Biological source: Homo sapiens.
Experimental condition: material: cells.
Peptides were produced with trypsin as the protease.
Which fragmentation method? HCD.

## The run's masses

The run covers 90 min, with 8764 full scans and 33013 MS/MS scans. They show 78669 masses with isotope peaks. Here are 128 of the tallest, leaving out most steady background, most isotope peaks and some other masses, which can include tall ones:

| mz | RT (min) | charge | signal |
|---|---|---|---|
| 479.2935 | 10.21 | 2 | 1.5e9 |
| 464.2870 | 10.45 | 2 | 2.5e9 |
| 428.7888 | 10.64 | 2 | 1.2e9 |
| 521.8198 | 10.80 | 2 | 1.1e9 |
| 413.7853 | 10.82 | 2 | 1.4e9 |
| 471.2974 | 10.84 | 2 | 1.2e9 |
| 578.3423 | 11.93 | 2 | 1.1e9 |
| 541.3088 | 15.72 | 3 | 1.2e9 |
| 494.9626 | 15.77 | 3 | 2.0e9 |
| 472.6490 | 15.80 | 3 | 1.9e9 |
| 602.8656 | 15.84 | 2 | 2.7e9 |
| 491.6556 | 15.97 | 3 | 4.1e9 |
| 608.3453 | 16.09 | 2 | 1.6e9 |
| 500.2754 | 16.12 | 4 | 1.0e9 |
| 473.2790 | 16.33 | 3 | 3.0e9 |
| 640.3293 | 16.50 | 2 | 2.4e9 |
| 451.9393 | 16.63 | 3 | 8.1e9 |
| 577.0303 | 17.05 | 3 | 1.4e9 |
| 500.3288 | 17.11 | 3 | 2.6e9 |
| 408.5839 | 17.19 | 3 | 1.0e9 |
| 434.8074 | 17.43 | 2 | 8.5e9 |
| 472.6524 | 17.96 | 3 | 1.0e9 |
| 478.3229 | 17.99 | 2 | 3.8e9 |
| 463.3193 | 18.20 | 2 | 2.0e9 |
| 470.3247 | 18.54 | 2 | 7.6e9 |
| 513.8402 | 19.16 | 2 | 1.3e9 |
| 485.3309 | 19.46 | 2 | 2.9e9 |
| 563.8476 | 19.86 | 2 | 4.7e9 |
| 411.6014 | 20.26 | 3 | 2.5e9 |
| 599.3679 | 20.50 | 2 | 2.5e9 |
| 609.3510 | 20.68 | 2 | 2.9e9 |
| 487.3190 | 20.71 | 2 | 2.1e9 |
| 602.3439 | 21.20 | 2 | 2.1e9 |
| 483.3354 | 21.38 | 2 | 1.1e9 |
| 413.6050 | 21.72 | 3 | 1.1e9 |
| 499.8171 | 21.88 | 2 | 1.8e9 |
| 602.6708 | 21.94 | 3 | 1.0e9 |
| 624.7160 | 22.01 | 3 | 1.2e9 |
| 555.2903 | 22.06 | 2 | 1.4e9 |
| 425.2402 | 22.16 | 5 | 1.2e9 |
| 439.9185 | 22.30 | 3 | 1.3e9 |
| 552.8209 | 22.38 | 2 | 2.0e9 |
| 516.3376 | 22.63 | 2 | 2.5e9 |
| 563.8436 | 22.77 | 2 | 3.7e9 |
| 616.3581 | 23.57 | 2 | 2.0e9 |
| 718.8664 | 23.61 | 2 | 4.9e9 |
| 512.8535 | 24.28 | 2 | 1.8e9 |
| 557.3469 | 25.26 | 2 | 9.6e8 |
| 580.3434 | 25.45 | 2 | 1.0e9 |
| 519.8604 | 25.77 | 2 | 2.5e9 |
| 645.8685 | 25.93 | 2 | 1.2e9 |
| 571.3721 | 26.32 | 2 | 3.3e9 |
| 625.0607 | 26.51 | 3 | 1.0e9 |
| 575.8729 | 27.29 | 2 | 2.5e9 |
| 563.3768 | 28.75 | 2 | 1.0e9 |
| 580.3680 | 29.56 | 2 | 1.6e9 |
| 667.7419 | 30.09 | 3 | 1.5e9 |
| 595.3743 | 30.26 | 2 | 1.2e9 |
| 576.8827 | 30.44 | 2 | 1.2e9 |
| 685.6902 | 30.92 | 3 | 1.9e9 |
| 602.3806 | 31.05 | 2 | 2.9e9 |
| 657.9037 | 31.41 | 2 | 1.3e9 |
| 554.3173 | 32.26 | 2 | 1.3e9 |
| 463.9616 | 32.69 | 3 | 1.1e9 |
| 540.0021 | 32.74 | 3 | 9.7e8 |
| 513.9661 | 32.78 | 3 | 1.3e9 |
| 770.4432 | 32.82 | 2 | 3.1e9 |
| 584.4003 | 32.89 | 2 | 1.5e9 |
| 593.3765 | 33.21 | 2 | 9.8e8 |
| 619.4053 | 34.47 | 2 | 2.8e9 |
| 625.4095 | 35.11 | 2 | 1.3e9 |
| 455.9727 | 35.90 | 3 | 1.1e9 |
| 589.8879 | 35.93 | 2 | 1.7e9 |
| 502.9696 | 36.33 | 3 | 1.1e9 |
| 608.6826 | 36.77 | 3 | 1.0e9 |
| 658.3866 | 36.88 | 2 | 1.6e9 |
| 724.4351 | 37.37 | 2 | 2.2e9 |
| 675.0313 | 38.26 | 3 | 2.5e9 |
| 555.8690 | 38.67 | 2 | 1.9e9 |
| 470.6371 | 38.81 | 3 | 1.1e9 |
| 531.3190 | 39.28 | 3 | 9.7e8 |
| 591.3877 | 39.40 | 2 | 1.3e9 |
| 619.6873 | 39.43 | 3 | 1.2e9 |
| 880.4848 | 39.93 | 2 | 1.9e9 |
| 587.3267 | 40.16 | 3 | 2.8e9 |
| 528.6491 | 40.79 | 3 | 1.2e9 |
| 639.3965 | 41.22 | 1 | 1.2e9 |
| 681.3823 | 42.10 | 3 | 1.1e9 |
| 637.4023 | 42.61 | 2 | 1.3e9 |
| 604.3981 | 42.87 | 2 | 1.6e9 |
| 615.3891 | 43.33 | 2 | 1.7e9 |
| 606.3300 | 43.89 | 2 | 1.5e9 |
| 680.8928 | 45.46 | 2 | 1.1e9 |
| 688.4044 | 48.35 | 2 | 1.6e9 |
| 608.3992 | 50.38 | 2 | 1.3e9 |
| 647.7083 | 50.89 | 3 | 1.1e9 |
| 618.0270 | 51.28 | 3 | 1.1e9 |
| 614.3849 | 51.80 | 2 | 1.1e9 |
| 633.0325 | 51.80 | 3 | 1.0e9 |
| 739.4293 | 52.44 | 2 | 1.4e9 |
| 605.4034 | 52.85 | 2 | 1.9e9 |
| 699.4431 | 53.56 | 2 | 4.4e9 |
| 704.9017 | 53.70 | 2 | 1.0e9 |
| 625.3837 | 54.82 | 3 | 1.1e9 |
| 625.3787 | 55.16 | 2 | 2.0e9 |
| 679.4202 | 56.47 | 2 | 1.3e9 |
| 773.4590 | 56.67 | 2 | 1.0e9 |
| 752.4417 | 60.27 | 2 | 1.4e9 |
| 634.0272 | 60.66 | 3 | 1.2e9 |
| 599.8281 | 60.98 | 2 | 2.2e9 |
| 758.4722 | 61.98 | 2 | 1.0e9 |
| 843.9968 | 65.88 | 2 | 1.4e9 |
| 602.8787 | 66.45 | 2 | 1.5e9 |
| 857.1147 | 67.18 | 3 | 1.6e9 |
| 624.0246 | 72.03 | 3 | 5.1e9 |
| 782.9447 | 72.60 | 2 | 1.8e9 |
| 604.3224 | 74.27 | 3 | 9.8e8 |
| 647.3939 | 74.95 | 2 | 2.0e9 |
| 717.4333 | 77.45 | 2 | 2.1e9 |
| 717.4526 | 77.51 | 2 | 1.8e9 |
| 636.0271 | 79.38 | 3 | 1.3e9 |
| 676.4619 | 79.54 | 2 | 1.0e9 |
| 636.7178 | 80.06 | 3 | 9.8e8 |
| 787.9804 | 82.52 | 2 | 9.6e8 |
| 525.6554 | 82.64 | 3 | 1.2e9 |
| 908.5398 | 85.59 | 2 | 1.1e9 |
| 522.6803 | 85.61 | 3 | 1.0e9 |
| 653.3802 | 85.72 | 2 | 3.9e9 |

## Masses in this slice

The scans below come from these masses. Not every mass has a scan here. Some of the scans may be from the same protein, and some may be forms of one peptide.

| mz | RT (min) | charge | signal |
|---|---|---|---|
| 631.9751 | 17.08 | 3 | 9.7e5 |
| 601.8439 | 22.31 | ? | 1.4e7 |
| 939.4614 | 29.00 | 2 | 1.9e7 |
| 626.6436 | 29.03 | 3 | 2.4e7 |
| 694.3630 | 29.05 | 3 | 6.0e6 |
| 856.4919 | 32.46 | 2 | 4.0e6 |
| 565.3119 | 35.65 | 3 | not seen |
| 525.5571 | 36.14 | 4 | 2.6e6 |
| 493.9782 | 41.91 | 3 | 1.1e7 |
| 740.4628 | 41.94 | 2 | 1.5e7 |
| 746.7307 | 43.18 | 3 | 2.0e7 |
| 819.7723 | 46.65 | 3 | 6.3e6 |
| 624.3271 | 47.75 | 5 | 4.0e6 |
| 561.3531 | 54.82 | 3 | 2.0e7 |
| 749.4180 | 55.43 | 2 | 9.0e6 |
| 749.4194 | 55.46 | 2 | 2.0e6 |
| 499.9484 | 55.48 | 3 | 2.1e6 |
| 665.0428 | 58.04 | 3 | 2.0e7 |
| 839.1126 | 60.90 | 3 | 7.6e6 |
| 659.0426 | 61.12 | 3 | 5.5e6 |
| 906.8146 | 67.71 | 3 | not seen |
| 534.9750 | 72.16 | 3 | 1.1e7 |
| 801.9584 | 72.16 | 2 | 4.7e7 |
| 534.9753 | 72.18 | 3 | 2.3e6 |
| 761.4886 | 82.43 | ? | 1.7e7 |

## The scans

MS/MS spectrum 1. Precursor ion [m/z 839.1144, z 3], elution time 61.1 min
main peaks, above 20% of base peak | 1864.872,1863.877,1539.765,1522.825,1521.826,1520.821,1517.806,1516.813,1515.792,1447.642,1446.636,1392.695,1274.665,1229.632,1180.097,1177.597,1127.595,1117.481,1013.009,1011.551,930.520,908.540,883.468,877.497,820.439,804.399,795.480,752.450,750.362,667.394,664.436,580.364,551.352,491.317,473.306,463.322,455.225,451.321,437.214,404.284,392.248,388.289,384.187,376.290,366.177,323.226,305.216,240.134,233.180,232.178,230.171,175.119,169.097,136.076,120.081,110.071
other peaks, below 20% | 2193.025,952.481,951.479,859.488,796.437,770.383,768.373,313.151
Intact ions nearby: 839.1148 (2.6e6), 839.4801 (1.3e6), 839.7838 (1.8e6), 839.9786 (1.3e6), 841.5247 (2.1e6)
Candidate peptides:
1. (tmtpro)-SVPTSTVFYPSDGVATEK(tmtpro) + a sodium ion in place of a proton (+21.982 Da) (site open), 90%
From: Transketolase (TKT, P29401)
Ions assigned:
451.321: y1
580.364: y2
752.450: y4
908.540: y6
1229.632: y9
1392.695: y10
1539.765: y11
770.383: y11^2
1013.009: y16^2
392.248: b1
491.317: b2
877.497: b6
473.306: b2-H2O
859.488: b6-H2O
463.322: a2
120.081: F immonium
136.076: Y immonium
305.216: cleaved tag

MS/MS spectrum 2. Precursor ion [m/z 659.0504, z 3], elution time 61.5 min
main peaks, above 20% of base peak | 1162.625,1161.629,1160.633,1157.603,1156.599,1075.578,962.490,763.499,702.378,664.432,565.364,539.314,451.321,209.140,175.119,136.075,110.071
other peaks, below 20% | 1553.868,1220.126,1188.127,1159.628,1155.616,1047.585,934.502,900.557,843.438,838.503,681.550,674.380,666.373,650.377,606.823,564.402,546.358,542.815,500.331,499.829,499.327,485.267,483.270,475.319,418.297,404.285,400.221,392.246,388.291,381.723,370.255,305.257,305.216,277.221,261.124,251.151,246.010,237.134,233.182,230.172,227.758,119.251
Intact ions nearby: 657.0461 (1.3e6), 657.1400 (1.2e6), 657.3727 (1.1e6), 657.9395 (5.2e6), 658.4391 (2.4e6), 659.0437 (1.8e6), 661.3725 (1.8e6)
Candidate peptides:
1. (tmtpro)-SFYPYIHVVNK(tmtpro), 99%
From: Transcription factor 20 (TCF20, Q9UGU0)
Ions assigned:
451.321: y1
565.364: y2
664.432: y3
763.499: y4
900.557: y5
392.246: b1
539.314: b2
702.378: b3
962.490: b5
1075.578: b6
606.823: b7^2
674.380: a3
934.502: a5
1047.585: a6
209.140: internal HV-CO
237.134: internal HV
251.151: internal IH
261.124: internal YP
110.071: H immonium
136.075: Y immonium
305.216: cleaved tag

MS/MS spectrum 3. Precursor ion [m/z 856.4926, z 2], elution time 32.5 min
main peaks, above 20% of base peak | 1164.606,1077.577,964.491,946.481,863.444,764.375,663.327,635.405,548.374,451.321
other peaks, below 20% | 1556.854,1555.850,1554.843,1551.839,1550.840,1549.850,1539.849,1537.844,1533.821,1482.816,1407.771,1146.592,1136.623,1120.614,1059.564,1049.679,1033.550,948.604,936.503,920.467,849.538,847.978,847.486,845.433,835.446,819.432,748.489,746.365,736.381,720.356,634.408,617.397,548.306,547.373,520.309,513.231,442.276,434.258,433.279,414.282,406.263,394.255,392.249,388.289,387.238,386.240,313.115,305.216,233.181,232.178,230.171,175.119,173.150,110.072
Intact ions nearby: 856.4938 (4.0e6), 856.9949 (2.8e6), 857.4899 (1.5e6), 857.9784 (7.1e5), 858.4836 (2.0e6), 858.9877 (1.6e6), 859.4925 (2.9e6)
Candidate peptides:
1. (tmtpro)-ENDTVTISPK(tmtpro), 99%
From: Transcription factor 20 (TCF20, Q9UGU0)
Ions assigned:
451.321: y1
548.374: y2
635.405: y3
748.489: y4
849.538: y5
948.604: y6
434.258: b1
548.306: b2
663.327: b3
764.375: b4
863.444: b5
964.491: b6
1077.577: b7
1164.606: b8
617.397: y3-H2O
746.365: b4-H2O
845.433: b5-H2O
946.481: b6-H2O
1059.564: b7-H2O
1146.592: b8-H2O
406.263: a1
520.309: a2
736.381: a4
835.446: a5
936.503: a6
847.486: parent-H2O^2
847.978: parent-NH3^2
305.216: cleaved tag

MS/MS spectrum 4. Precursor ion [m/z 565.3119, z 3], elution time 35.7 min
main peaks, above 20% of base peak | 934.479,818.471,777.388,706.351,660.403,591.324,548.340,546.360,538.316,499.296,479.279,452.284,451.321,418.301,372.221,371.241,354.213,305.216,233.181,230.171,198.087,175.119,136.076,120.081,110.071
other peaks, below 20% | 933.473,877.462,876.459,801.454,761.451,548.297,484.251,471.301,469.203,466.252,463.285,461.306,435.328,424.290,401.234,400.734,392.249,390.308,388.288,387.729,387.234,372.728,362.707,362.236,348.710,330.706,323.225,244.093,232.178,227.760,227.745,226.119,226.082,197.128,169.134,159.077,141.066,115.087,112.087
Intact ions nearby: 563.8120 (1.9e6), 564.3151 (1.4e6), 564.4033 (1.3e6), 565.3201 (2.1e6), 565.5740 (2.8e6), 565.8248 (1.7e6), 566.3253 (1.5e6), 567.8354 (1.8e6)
Candidate peptides:
1. (tmtpro)-LQNTGVADGYPVR, 99%
From: Palladin (PALLD, Q8WX93)
Ions assigned:
175.119: y1
371.241: y3
591.324: y5
706.351: y6
777.388: y7
876.459: y8
933.473: y9
418.301: b1
546.360: b2
660.403: b3
761.451: b4
818.471: b5
354.213: y3-NH3
801.454: b5-NH3
390.308: a1
141.066: internal TG-H2O
159.077: internal TG
169.134: internal PV-CO
197.128: internal PV
244.093: internal ADG
112.087: R-NH3 immonium
136.076: Y immonium
305.216: cleaved tag

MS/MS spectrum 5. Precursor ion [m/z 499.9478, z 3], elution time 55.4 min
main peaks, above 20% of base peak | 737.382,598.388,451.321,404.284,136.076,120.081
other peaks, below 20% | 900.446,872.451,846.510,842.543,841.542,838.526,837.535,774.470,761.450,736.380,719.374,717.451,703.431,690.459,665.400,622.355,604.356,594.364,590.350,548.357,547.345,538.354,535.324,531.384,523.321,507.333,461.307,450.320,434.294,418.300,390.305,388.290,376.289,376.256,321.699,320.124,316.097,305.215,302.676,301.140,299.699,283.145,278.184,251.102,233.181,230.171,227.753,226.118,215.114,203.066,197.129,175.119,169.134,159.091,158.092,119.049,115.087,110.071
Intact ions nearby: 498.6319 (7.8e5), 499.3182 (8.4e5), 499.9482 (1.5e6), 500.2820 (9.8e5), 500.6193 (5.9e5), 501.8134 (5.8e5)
Candidate peptides:
1. (tmtpro)-VMSDYFK(tmtpro), 98%
From: Conserved oligomeric Golgi complex subunit 5 (COG5, Q9UP83)
Ions assigned:
451.321: y1
598.388: y2
299.699: y2^2
761.450: y3
404.284: b1
535.324: b2
622.355: b3
737.382: b4
900.446: b5
434.294: y1-NH3
719.374: b4-H2O
376.289: a1
507.333: a2
594.364: a3
872.451: a5
203.066: internal SD
120.081: F immonium
136.076: Y immonium
305.215: cleaved tag

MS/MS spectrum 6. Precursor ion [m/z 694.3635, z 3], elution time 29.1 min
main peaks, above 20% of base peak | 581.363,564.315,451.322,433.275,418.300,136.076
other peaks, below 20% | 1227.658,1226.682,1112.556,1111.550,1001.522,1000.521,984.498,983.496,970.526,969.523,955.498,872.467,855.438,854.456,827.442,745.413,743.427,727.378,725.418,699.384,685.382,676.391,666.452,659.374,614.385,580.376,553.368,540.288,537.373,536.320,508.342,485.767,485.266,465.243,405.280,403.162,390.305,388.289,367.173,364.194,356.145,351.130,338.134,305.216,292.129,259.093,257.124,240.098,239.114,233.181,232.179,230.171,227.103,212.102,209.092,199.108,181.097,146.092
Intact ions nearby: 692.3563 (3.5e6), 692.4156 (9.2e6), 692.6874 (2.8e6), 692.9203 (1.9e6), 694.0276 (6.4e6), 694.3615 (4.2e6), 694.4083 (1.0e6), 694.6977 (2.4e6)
Candidate peptides:
1. (tmtpro)-QMYQQQPEEYK(tmtpro) as its M+1 isotope, 99%
From: Transcription factor 20 (TCF20, Q9UGU0)
Ions assigned:
451.322: y1
614.385: y2
743.427: y3
872.467: y4
969.523: y5
485.266: y5^2
433.275: b1
564.315: b2
727.378: b3
855.438: b4
983.496: b5
1111.550: b6
725.418: y3-H2O
854.456: y4-H2O
540.288: y6-H2O^2
405.280: a1
536.320: a2
699.384: a3
827.442: a4
955.498: a5
338.134: internal PEE-H2O
356.145: internal PEE
136.076: Y immonium
305.216: cleaved tag
485.767: y5^2+i
970.526: y5+i
984.498: b5+i
1112.556: b6+i

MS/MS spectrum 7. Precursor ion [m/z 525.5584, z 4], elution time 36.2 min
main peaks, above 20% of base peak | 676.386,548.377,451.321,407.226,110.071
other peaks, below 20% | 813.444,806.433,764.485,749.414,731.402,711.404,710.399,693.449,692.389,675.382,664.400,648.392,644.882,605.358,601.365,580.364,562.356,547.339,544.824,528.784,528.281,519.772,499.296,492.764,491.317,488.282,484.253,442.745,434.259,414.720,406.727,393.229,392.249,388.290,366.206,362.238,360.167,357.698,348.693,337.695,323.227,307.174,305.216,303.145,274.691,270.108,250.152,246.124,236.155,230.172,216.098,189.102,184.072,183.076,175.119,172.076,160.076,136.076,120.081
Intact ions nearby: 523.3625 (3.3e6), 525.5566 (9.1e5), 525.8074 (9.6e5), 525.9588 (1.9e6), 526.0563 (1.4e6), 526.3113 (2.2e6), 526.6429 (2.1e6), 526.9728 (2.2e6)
Candidate peptides:
1. (tmtpro)-GHNTNVGAIVFHPK(tmtpro), 99%
From: U4/U6 small nuclear ribonucleoprotein Prp4 (PRPF4, O43172)
Ions assigned:
451.321: y1
548.377: y2
274.691: y2^2
362.238: b1
499.296: b2
250.152: b2^2
307.174: b3^2
357.698: b4^2
414.720: b5^2
492.764: b7^2
528.281: b8^2
348.693: b4-H2O^2
484.253: b7-NH3^2
519.772: b8-NH3^2
216.098: internal NT
110.071: H immonium
120.081: F immonium
305.216: cleaved tag
528.784: b8^2+i

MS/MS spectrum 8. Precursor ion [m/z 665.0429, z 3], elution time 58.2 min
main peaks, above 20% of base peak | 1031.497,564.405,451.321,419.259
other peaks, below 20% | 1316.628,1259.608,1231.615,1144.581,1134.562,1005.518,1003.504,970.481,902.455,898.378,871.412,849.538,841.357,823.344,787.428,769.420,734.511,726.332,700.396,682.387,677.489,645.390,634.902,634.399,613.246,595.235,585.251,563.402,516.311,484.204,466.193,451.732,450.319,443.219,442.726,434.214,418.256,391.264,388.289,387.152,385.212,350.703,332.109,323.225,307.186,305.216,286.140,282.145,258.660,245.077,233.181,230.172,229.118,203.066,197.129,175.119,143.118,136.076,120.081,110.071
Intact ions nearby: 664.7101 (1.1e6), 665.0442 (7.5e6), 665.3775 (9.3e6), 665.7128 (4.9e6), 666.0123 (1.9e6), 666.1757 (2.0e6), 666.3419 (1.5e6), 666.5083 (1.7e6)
Candidate peptides:
1. (tmtpro)-NPPSSDELDGIIK(tmtpro), 99%
From: Conserved oligomeric Golgi complex subunit 5 (COG5, Q9UP83)
Ions assigned:
451.321: y1
564.405: y2
677.489: y3
734.511: y4
849.538: y5
419.259: b1
516.311: b2
700.396: b4
787.428: b5
902.455: b6
1031.497: b7
1144.581: b8
1259.608: b9
1316.628: b10
682.387: b4-H2O
769.420: b5-H2O
391.264: a1
1003.504: a7
1231.615: a9
203.066: internal SD
229.118: internal LD
245.077: internal DE
282.145: internal PPS
286.140: internal LDG
332.109: internal SDE
387.152: internal PSSD
484.204: internal PPSSD
613.246: internal PPSSDE
305.216: cleaved tag

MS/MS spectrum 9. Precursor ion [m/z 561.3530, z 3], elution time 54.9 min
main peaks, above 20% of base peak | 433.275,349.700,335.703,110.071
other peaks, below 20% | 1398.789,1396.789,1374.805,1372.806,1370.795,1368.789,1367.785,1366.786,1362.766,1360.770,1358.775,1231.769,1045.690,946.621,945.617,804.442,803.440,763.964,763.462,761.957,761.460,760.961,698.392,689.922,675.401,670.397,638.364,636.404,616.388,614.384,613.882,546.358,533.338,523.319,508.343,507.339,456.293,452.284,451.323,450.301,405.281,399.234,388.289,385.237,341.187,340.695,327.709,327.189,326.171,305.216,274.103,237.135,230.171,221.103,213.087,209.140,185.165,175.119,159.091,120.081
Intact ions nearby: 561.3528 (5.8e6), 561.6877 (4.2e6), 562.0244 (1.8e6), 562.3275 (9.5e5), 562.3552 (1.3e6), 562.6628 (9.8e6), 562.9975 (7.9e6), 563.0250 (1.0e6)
Candidate peptides:
1. (tmtpro)-FWVGK(tmtpro)PIAR, 90%
From: Tripartite motif-containing protein 26 (TRIM26, Q12899)
Ions assigned:
175.119: y1
456.293: y4
945.617: y6
452.284: b1
638.364: b2
613.882: b5^2
120.081: F immonium
159.091: W immonium
305.216: cleaved tag
946.621: y6+i

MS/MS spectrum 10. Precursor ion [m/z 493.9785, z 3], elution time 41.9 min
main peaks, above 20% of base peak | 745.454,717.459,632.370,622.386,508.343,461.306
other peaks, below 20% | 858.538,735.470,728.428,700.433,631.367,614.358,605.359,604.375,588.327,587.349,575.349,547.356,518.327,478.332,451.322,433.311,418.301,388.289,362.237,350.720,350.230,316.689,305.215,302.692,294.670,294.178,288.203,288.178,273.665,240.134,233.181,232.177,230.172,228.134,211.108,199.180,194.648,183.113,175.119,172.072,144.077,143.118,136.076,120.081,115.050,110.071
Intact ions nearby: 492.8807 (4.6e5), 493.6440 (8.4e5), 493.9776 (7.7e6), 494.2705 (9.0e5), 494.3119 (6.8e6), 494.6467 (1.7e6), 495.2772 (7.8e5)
Candidate peptides:
1. (tmtpro)-GVNGLINGK(tmtpro), 99%
From: Palladin (PALLD, Q8WX93)
Ions assigned:
451.322: y1
508.343: y2
622.386: y3
735.470: y4
362.237: b1
461.306: b2
575.349: b3
632.370: b4
745.454: b5
858.538: b6
604.375: y3-H2O
605.359: y3-NH3
717.459: y4-H2O
614.358: b4-H2O
728.428: b5-NH3
433.311: a2
547.356: a3
144.077: internal NG-CO
172.072: internal NG
228.134: internal IN
305.215: cleaved tag

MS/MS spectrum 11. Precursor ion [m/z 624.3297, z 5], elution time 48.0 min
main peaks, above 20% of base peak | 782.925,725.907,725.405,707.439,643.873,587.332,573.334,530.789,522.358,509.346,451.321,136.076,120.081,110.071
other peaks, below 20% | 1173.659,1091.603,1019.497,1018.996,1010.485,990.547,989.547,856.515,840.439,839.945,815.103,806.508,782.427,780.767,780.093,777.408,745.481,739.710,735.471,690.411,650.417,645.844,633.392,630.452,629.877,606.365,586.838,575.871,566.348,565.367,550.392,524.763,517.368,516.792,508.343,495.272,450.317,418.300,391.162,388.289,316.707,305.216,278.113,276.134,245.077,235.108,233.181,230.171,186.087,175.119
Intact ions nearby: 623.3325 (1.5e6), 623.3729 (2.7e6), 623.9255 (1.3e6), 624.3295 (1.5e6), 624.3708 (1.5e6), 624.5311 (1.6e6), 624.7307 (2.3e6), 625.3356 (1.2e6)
Candidate peptides:
1. (tmtpro)-TSRPENAIIYNN(deam)NEDFQVGQAK(tmtpro), 55%
2. (tmtpro)-TSRPENAIIYN(deam)NNEDFQVGQAK(tmtpro), 35%
3. (tmtpro)-TSRPENAIIYNNN(deam)EDFQVGQAK(tmtpro), 10%
From: Transketolase (TKT, P29401)
Ions assigned (best match):
451.321: y1
522.358: y2
650.417: y3
707.439: y4
806.508: y5
495.272: b6^2
530.789: b7^2
1173.659: b8
587.332: b8^2
643.873: b9^2
725.405: b10^2
782.427: b11^2
839.945: b12^2
1018.996: b15^2
633.392: y3-NH3
690.411: y4-NH3
1010.485: b15-NH3^2
186.087: internal NA
245.077: internal ED
276.134: internal FQ
278.113: internal YN
391.162: internal DFQ
120.081: F immonium
136.076: Y immonium
305.216: cleaved tag
725.907: b10^2+i
782.925: b11^2+i
840.439: b12^2+i
1019.497: b15^2+i

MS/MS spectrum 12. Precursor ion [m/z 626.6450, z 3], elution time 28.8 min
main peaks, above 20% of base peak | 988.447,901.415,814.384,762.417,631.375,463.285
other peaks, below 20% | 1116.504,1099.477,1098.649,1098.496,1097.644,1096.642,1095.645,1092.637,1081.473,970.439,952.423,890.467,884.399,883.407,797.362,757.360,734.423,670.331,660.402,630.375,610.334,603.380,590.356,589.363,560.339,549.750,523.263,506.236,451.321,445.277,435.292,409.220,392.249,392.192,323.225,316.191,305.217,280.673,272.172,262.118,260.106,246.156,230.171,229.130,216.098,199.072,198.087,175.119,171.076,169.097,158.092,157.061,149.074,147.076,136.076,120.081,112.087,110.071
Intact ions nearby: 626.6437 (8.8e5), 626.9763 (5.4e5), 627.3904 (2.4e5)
Candidate peptides:
1. (tmtpro)-SAPAMQSSGSFNYAR, 99%
From: Palladin (PALLD, Q8WX93)
Ions assigned:
175.119: y1
246.156: y2
409.220: y3
523.263: y4
670.331: y5
757.360: y6
814.384: y7
901.415: y8
988.447: y9
1116.504: y10
392.249: b1
463.285: b2
560.339: b3
631.375: b4
762.417: b5
890.467: b6
158.092: y1-NH3
229.130: y2-NH3
392.192: y3-NH3
506.236: y4-NH3
797.362: y7-NH3
883.407: y8-H2O
884.399: y8-NH3
970.439: y9-H2O
1098.496: y10-H2O
1099.477: y10-NH3
549.750: y10-H2O^2
445.277: b2-H2O
435.292: a2
603.380: a4
734.423: a5
169.097: internal AP
198.087: internal QS-H2O
216.098: internal QS
260.106: internal MQ
262.118: internal FN
112.087: R-NH3 immonium
120.081: F immonium
136.076: Y immonium
305.217: cleaved tag

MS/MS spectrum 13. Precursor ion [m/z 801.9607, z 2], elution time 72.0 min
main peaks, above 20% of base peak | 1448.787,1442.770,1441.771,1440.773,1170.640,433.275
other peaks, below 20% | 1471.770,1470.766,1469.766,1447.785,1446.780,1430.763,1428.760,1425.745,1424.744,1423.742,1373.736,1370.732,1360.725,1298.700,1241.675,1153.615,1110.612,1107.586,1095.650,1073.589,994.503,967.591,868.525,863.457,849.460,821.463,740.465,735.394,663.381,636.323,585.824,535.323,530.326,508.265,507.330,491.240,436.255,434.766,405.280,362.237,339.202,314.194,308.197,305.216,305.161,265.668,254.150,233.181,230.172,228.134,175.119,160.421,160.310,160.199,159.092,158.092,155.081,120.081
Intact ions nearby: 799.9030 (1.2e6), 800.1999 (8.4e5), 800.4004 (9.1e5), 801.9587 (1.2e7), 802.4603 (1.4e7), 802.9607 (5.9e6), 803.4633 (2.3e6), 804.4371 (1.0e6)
Candidate peptides:
1. (tmtpro)-GAPPLQVQWFR, 99%
From: Palladin (PALLD, Q8WX93)
Ions assigned:
175.119: y1
508.265: y3
636.323: y4
735.394: y5
863.457: y6
1073.589: y8
1170.640: y9
585.824: y9^2
1241.675: y10
362.237: b1
433.275: b2
530.326: b3
740.465: b5
868.525: b6
967.591: b7
1095.650: b8
158.092: y1-NH3
305.161: y2-NH3
491.240: y3-NH3
1153.615: y9-NH3
405.280: a2
308.197: internal PPL
339.202: internal PLQ
436.255: internal PPLQ
535.323: internal PPLQV
663.381: internal PPLQVQ
120.081: F immonium
159.092: W immonium
305.216: cleaved tag

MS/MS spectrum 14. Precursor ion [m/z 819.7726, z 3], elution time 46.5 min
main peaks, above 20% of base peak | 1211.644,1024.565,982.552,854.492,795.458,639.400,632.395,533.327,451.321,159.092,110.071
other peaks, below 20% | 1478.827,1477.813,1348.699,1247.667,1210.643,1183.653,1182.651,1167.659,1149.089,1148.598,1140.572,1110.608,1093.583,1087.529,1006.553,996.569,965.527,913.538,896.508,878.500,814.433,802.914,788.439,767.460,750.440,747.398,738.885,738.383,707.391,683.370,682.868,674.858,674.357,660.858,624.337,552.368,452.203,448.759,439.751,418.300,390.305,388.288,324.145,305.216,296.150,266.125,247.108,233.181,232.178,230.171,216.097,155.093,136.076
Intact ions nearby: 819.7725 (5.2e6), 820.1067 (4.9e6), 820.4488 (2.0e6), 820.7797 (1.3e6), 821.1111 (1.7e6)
Candidate peptides:
1. (tmtpro)-LDVYTQWHQQSQSTK(tmtpro), 99%
From: Palladin (PALLD, Q8WX93)
Ions assigned:
451.321: y1
552.368: y2
639.400: y3
767.460: y4
854.492: y5
982.552: y6
1110.608: y7
1247.667: y8
624.337: y8^2
418.300: b1
533.327: b2
632.395: b3
795.458: b4
896.508: b5
1024.565: b6
1210.643: b7
674.357: b8^2
738.383: b9^2
750.440: y4-NH3
965.527: y6-NH3
1093.583: y7-NH3
878.500: b5-H2O
1006.553: b6-H2O
390.305: a1
996.569: a6
1182.651: a7
216.097: internal QS
266.125: internal HQ
296.150: internal WH-CO
324.145: internal WH
452.203: internal QWH
110.071: H immonium
136.076: Y immonium
159.092: W immonium
305.216: cleaved tag
674.858: b8^2+i
1183.653: a7+i
1211.644: b7+i

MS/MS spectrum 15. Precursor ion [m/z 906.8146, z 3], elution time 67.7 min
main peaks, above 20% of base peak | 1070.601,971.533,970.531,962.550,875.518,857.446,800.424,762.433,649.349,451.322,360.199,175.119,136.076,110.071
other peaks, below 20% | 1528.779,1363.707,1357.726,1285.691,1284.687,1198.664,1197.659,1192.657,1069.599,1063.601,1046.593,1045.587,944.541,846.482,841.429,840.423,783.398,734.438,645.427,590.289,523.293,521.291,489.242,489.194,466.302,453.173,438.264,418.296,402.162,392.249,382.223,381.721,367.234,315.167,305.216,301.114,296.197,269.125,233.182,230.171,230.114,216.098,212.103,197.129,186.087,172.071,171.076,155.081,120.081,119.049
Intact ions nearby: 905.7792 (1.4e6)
Candidate peptides:
1. (tmtpro)-SEQLLSTQGDASQVIGPLTEGQR, 99%
From: Conserved oligomeric Golgi complex subunit 5 (COG5, Q9UP83)
Ions assigned:
175.119: y1
360.199: y3
489.242: y4
590.289: y5
800.424: y7
857.446: y8
970.531: y9
1069.599: y10
1197.659: y11
1284.687: y12
392.249: b1
521.291: b2
649.349: b3
762.433: b4
875.518: b5
962.550: b6
1063.601: b7
1363.707: b10
783.398: y7-NH3
840.423: y8-NH3
944.541: b6-H2O
1045.587: b7-H2O
734.438: a4
155.081: internal GP
186.087: internal QG
212.103: internal TQ-H2O
216.098: internal SQ
230.114: internal TQ
301.114: internal QGD
315.167: internal SQV
367.234: internal VIGP
402.162: internal TQGD
305.216: cleaved tag
841.429: y8-NH3+i
971.533: y9+i
1046.593: b7-H2O+i
1198.664: y11+i
1285.691: y12+i

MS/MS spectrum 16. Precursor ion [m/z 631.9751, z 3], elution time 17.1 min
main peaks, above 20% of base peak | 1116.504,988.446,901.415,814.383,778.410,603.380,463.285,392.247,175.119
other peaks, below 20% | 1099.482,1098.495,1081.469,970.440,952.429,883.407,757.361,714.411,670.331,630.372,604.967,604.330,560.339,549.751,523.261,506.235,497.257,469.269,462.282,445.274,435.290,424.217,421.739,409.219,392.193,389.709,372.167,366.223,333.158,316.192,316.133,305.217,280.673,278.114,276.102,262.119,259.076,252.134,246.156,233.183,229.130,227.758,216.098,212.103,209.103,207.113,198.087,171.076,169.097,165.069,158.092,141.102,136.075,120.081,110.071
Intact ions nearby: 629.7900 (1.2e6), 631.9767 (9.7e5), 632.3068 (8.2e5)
Relative to scan 12, this peptide measures about 15.99 Da heavier. Recurring here: that scan's y3, y4, y5, y6, y7, y8, y9 and y10. Shifted by that mass: that scan's b5 to 778.410.
Candidate peptides:
1. (tmtpro)-SAPAM(ox)QSSGSFNYAR, 99%
From: Palladin (PALLD, Q8WX93)
Ions assigned:
175.119: y1
246.156: y2
409.219: y3
523.261: y4
670.331: y5
757.361: y6
814.383: y7
901.415: y8
988.446: y9
1116.504: y10
392.247: b1
463.285: b2
560.339: b3
778.410: b5
158.092: y1-NH3
229.130: y2-NH3
392.193: y3-NH3
506.235: y4-NH3
883.407: y8-H2O
970.440: y9-H2O
1098.495: y10-H2O
1099.482: y10-NH3
549.751: y10-H2O^2
445.274: b2-H2O
714.411: b5-CH4SO
435.290: a2
141.102: internal AP-CO
169.097: internal AP
198.087: internal QS-H2O
216.098: internal QS
262.119: internal FN
276.102: internal M(ox)Q
278.114: internal NY
316.133: internal PAM(ox)
120.081: F immonium
136.075: Y immonium
305.217: cleaved tag

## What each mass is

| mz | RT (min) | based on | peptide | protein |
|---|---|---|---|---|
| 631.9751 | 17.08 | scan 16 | (tmtpro)-SAPAM(ox)QSSGSFNYAR | PALLD |
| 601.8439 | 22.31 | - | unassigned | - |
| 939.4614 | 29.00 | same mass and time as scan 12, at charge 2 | (tmtpro)-SAPAMQSSGSFNYAR | PALLD |
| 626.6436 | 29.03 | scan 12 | (tmtpro)-SAPAMQSSGSFNYAR | PALLD |
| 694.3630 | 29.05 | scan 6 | (tmtpro)-QMYQQQPEEYK(tmtpro) as its M+1 isotope | TCF20 |
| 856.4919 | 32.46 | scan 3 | (tmtpro)-ENDTVTISPK(tmtpro) | TCF20 |
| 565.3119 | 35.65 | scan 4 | (tmtpro)-LQNTGVADGYPVR | PALLD |
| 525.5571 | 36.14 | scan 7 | (tmtpro)-GHNTNVGAIVFHPK(tmtpro) | PRPF4 |
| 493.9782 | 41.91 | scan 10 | (tmtpro)-GVNGLINGK(tmtpro) | PALLD |
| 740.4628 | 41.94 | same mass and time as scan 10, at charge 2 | (tmtpro)-GVNGLINGK(tmtpro) | PALLD |
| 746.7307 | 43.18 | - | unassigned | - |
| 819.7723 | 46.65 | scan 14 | (tmtpro)-LDVYTQWHQQSQSTK(tmtpro) | PALLD |
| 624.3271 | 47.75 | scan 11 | (tmtpro)-TSRPENAIIYNN(deam)NEDFQVGQAK(tmtpro) (site uncertain) | TKT |
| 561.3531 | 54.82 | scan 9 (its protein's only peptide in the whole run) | (tmtpro)-FWVGK(tmtpro)PIAR | TRIM26 (rests on one peptide) |
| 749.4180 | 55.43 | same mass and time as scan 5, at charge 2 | (tmtpro)-VMSDYFK(tmtpro) | COG5 |
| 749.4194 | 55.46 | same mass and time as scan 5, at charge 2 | (tmtpro)-VMSDYFK(tmtpro) | COG5 |
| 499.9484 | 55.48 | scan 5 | (tmtpro)-VMSDYFK(tmtpro) | COG5 |
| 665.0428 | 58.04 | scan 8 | (tmtpro)-NPPSSDELDGIIK(tmtpro) | COG5 |
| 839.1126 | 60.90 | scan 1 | (tmtpro)-SVPTSTVFYPSDGVATEK(tmtpro) with a sodium ion in place of a proton (+21.982 Da); the site is not settled | TKT |
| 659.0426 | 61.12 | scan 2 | (tmtpro)-SFYPYIHVVNK(tmtpro) | TCF20 |
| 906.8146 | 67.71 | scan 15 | (tmtpro)-SEQLLSTQGDASQVIGPLTEGQR | COG5 |
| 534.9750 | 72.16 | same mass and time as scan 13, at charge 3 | (tmtpro)-GAPPLQVQWFR | PALLD |
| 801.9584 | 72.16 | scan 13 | (tmtpro)-GAPPLQVQWFR | PALLD |
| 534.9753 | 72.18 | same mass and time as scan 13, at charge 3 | (tmtpro)-GAPPLQVQWFR | PALLD |
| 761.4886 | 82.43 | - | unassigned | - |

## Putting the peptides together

- Scans 1 and 11: 2 peptides of Transketolase (TKT, P29401). These scans cover residues 439-456 and 472-493 of its 623 residues.
- Scans 2, 3 and 6: 3 peptides of Transcription factor 20 (TCF20, Q9UGU0). These scans cover residues 1088-1098, 1515-1524 and 1630-1640 of its 1960 residues.
- Scans 4, 10, 12, 13, 14 and 16: 5 peptides of Palladin (PALLD, Q8WX93). These scans cover residues 466-476, 618-626, 719-733, 1240-1252 and 1323-1337 of its 1383 residues.
- Scans 5, 8 and 15: 3 peptides of Conserved oligomeric Golgi complex subunit 5 (COG5, Q9UP83). These scans cover residues 507-519, 553-575 and 675-681 of its 860 residues.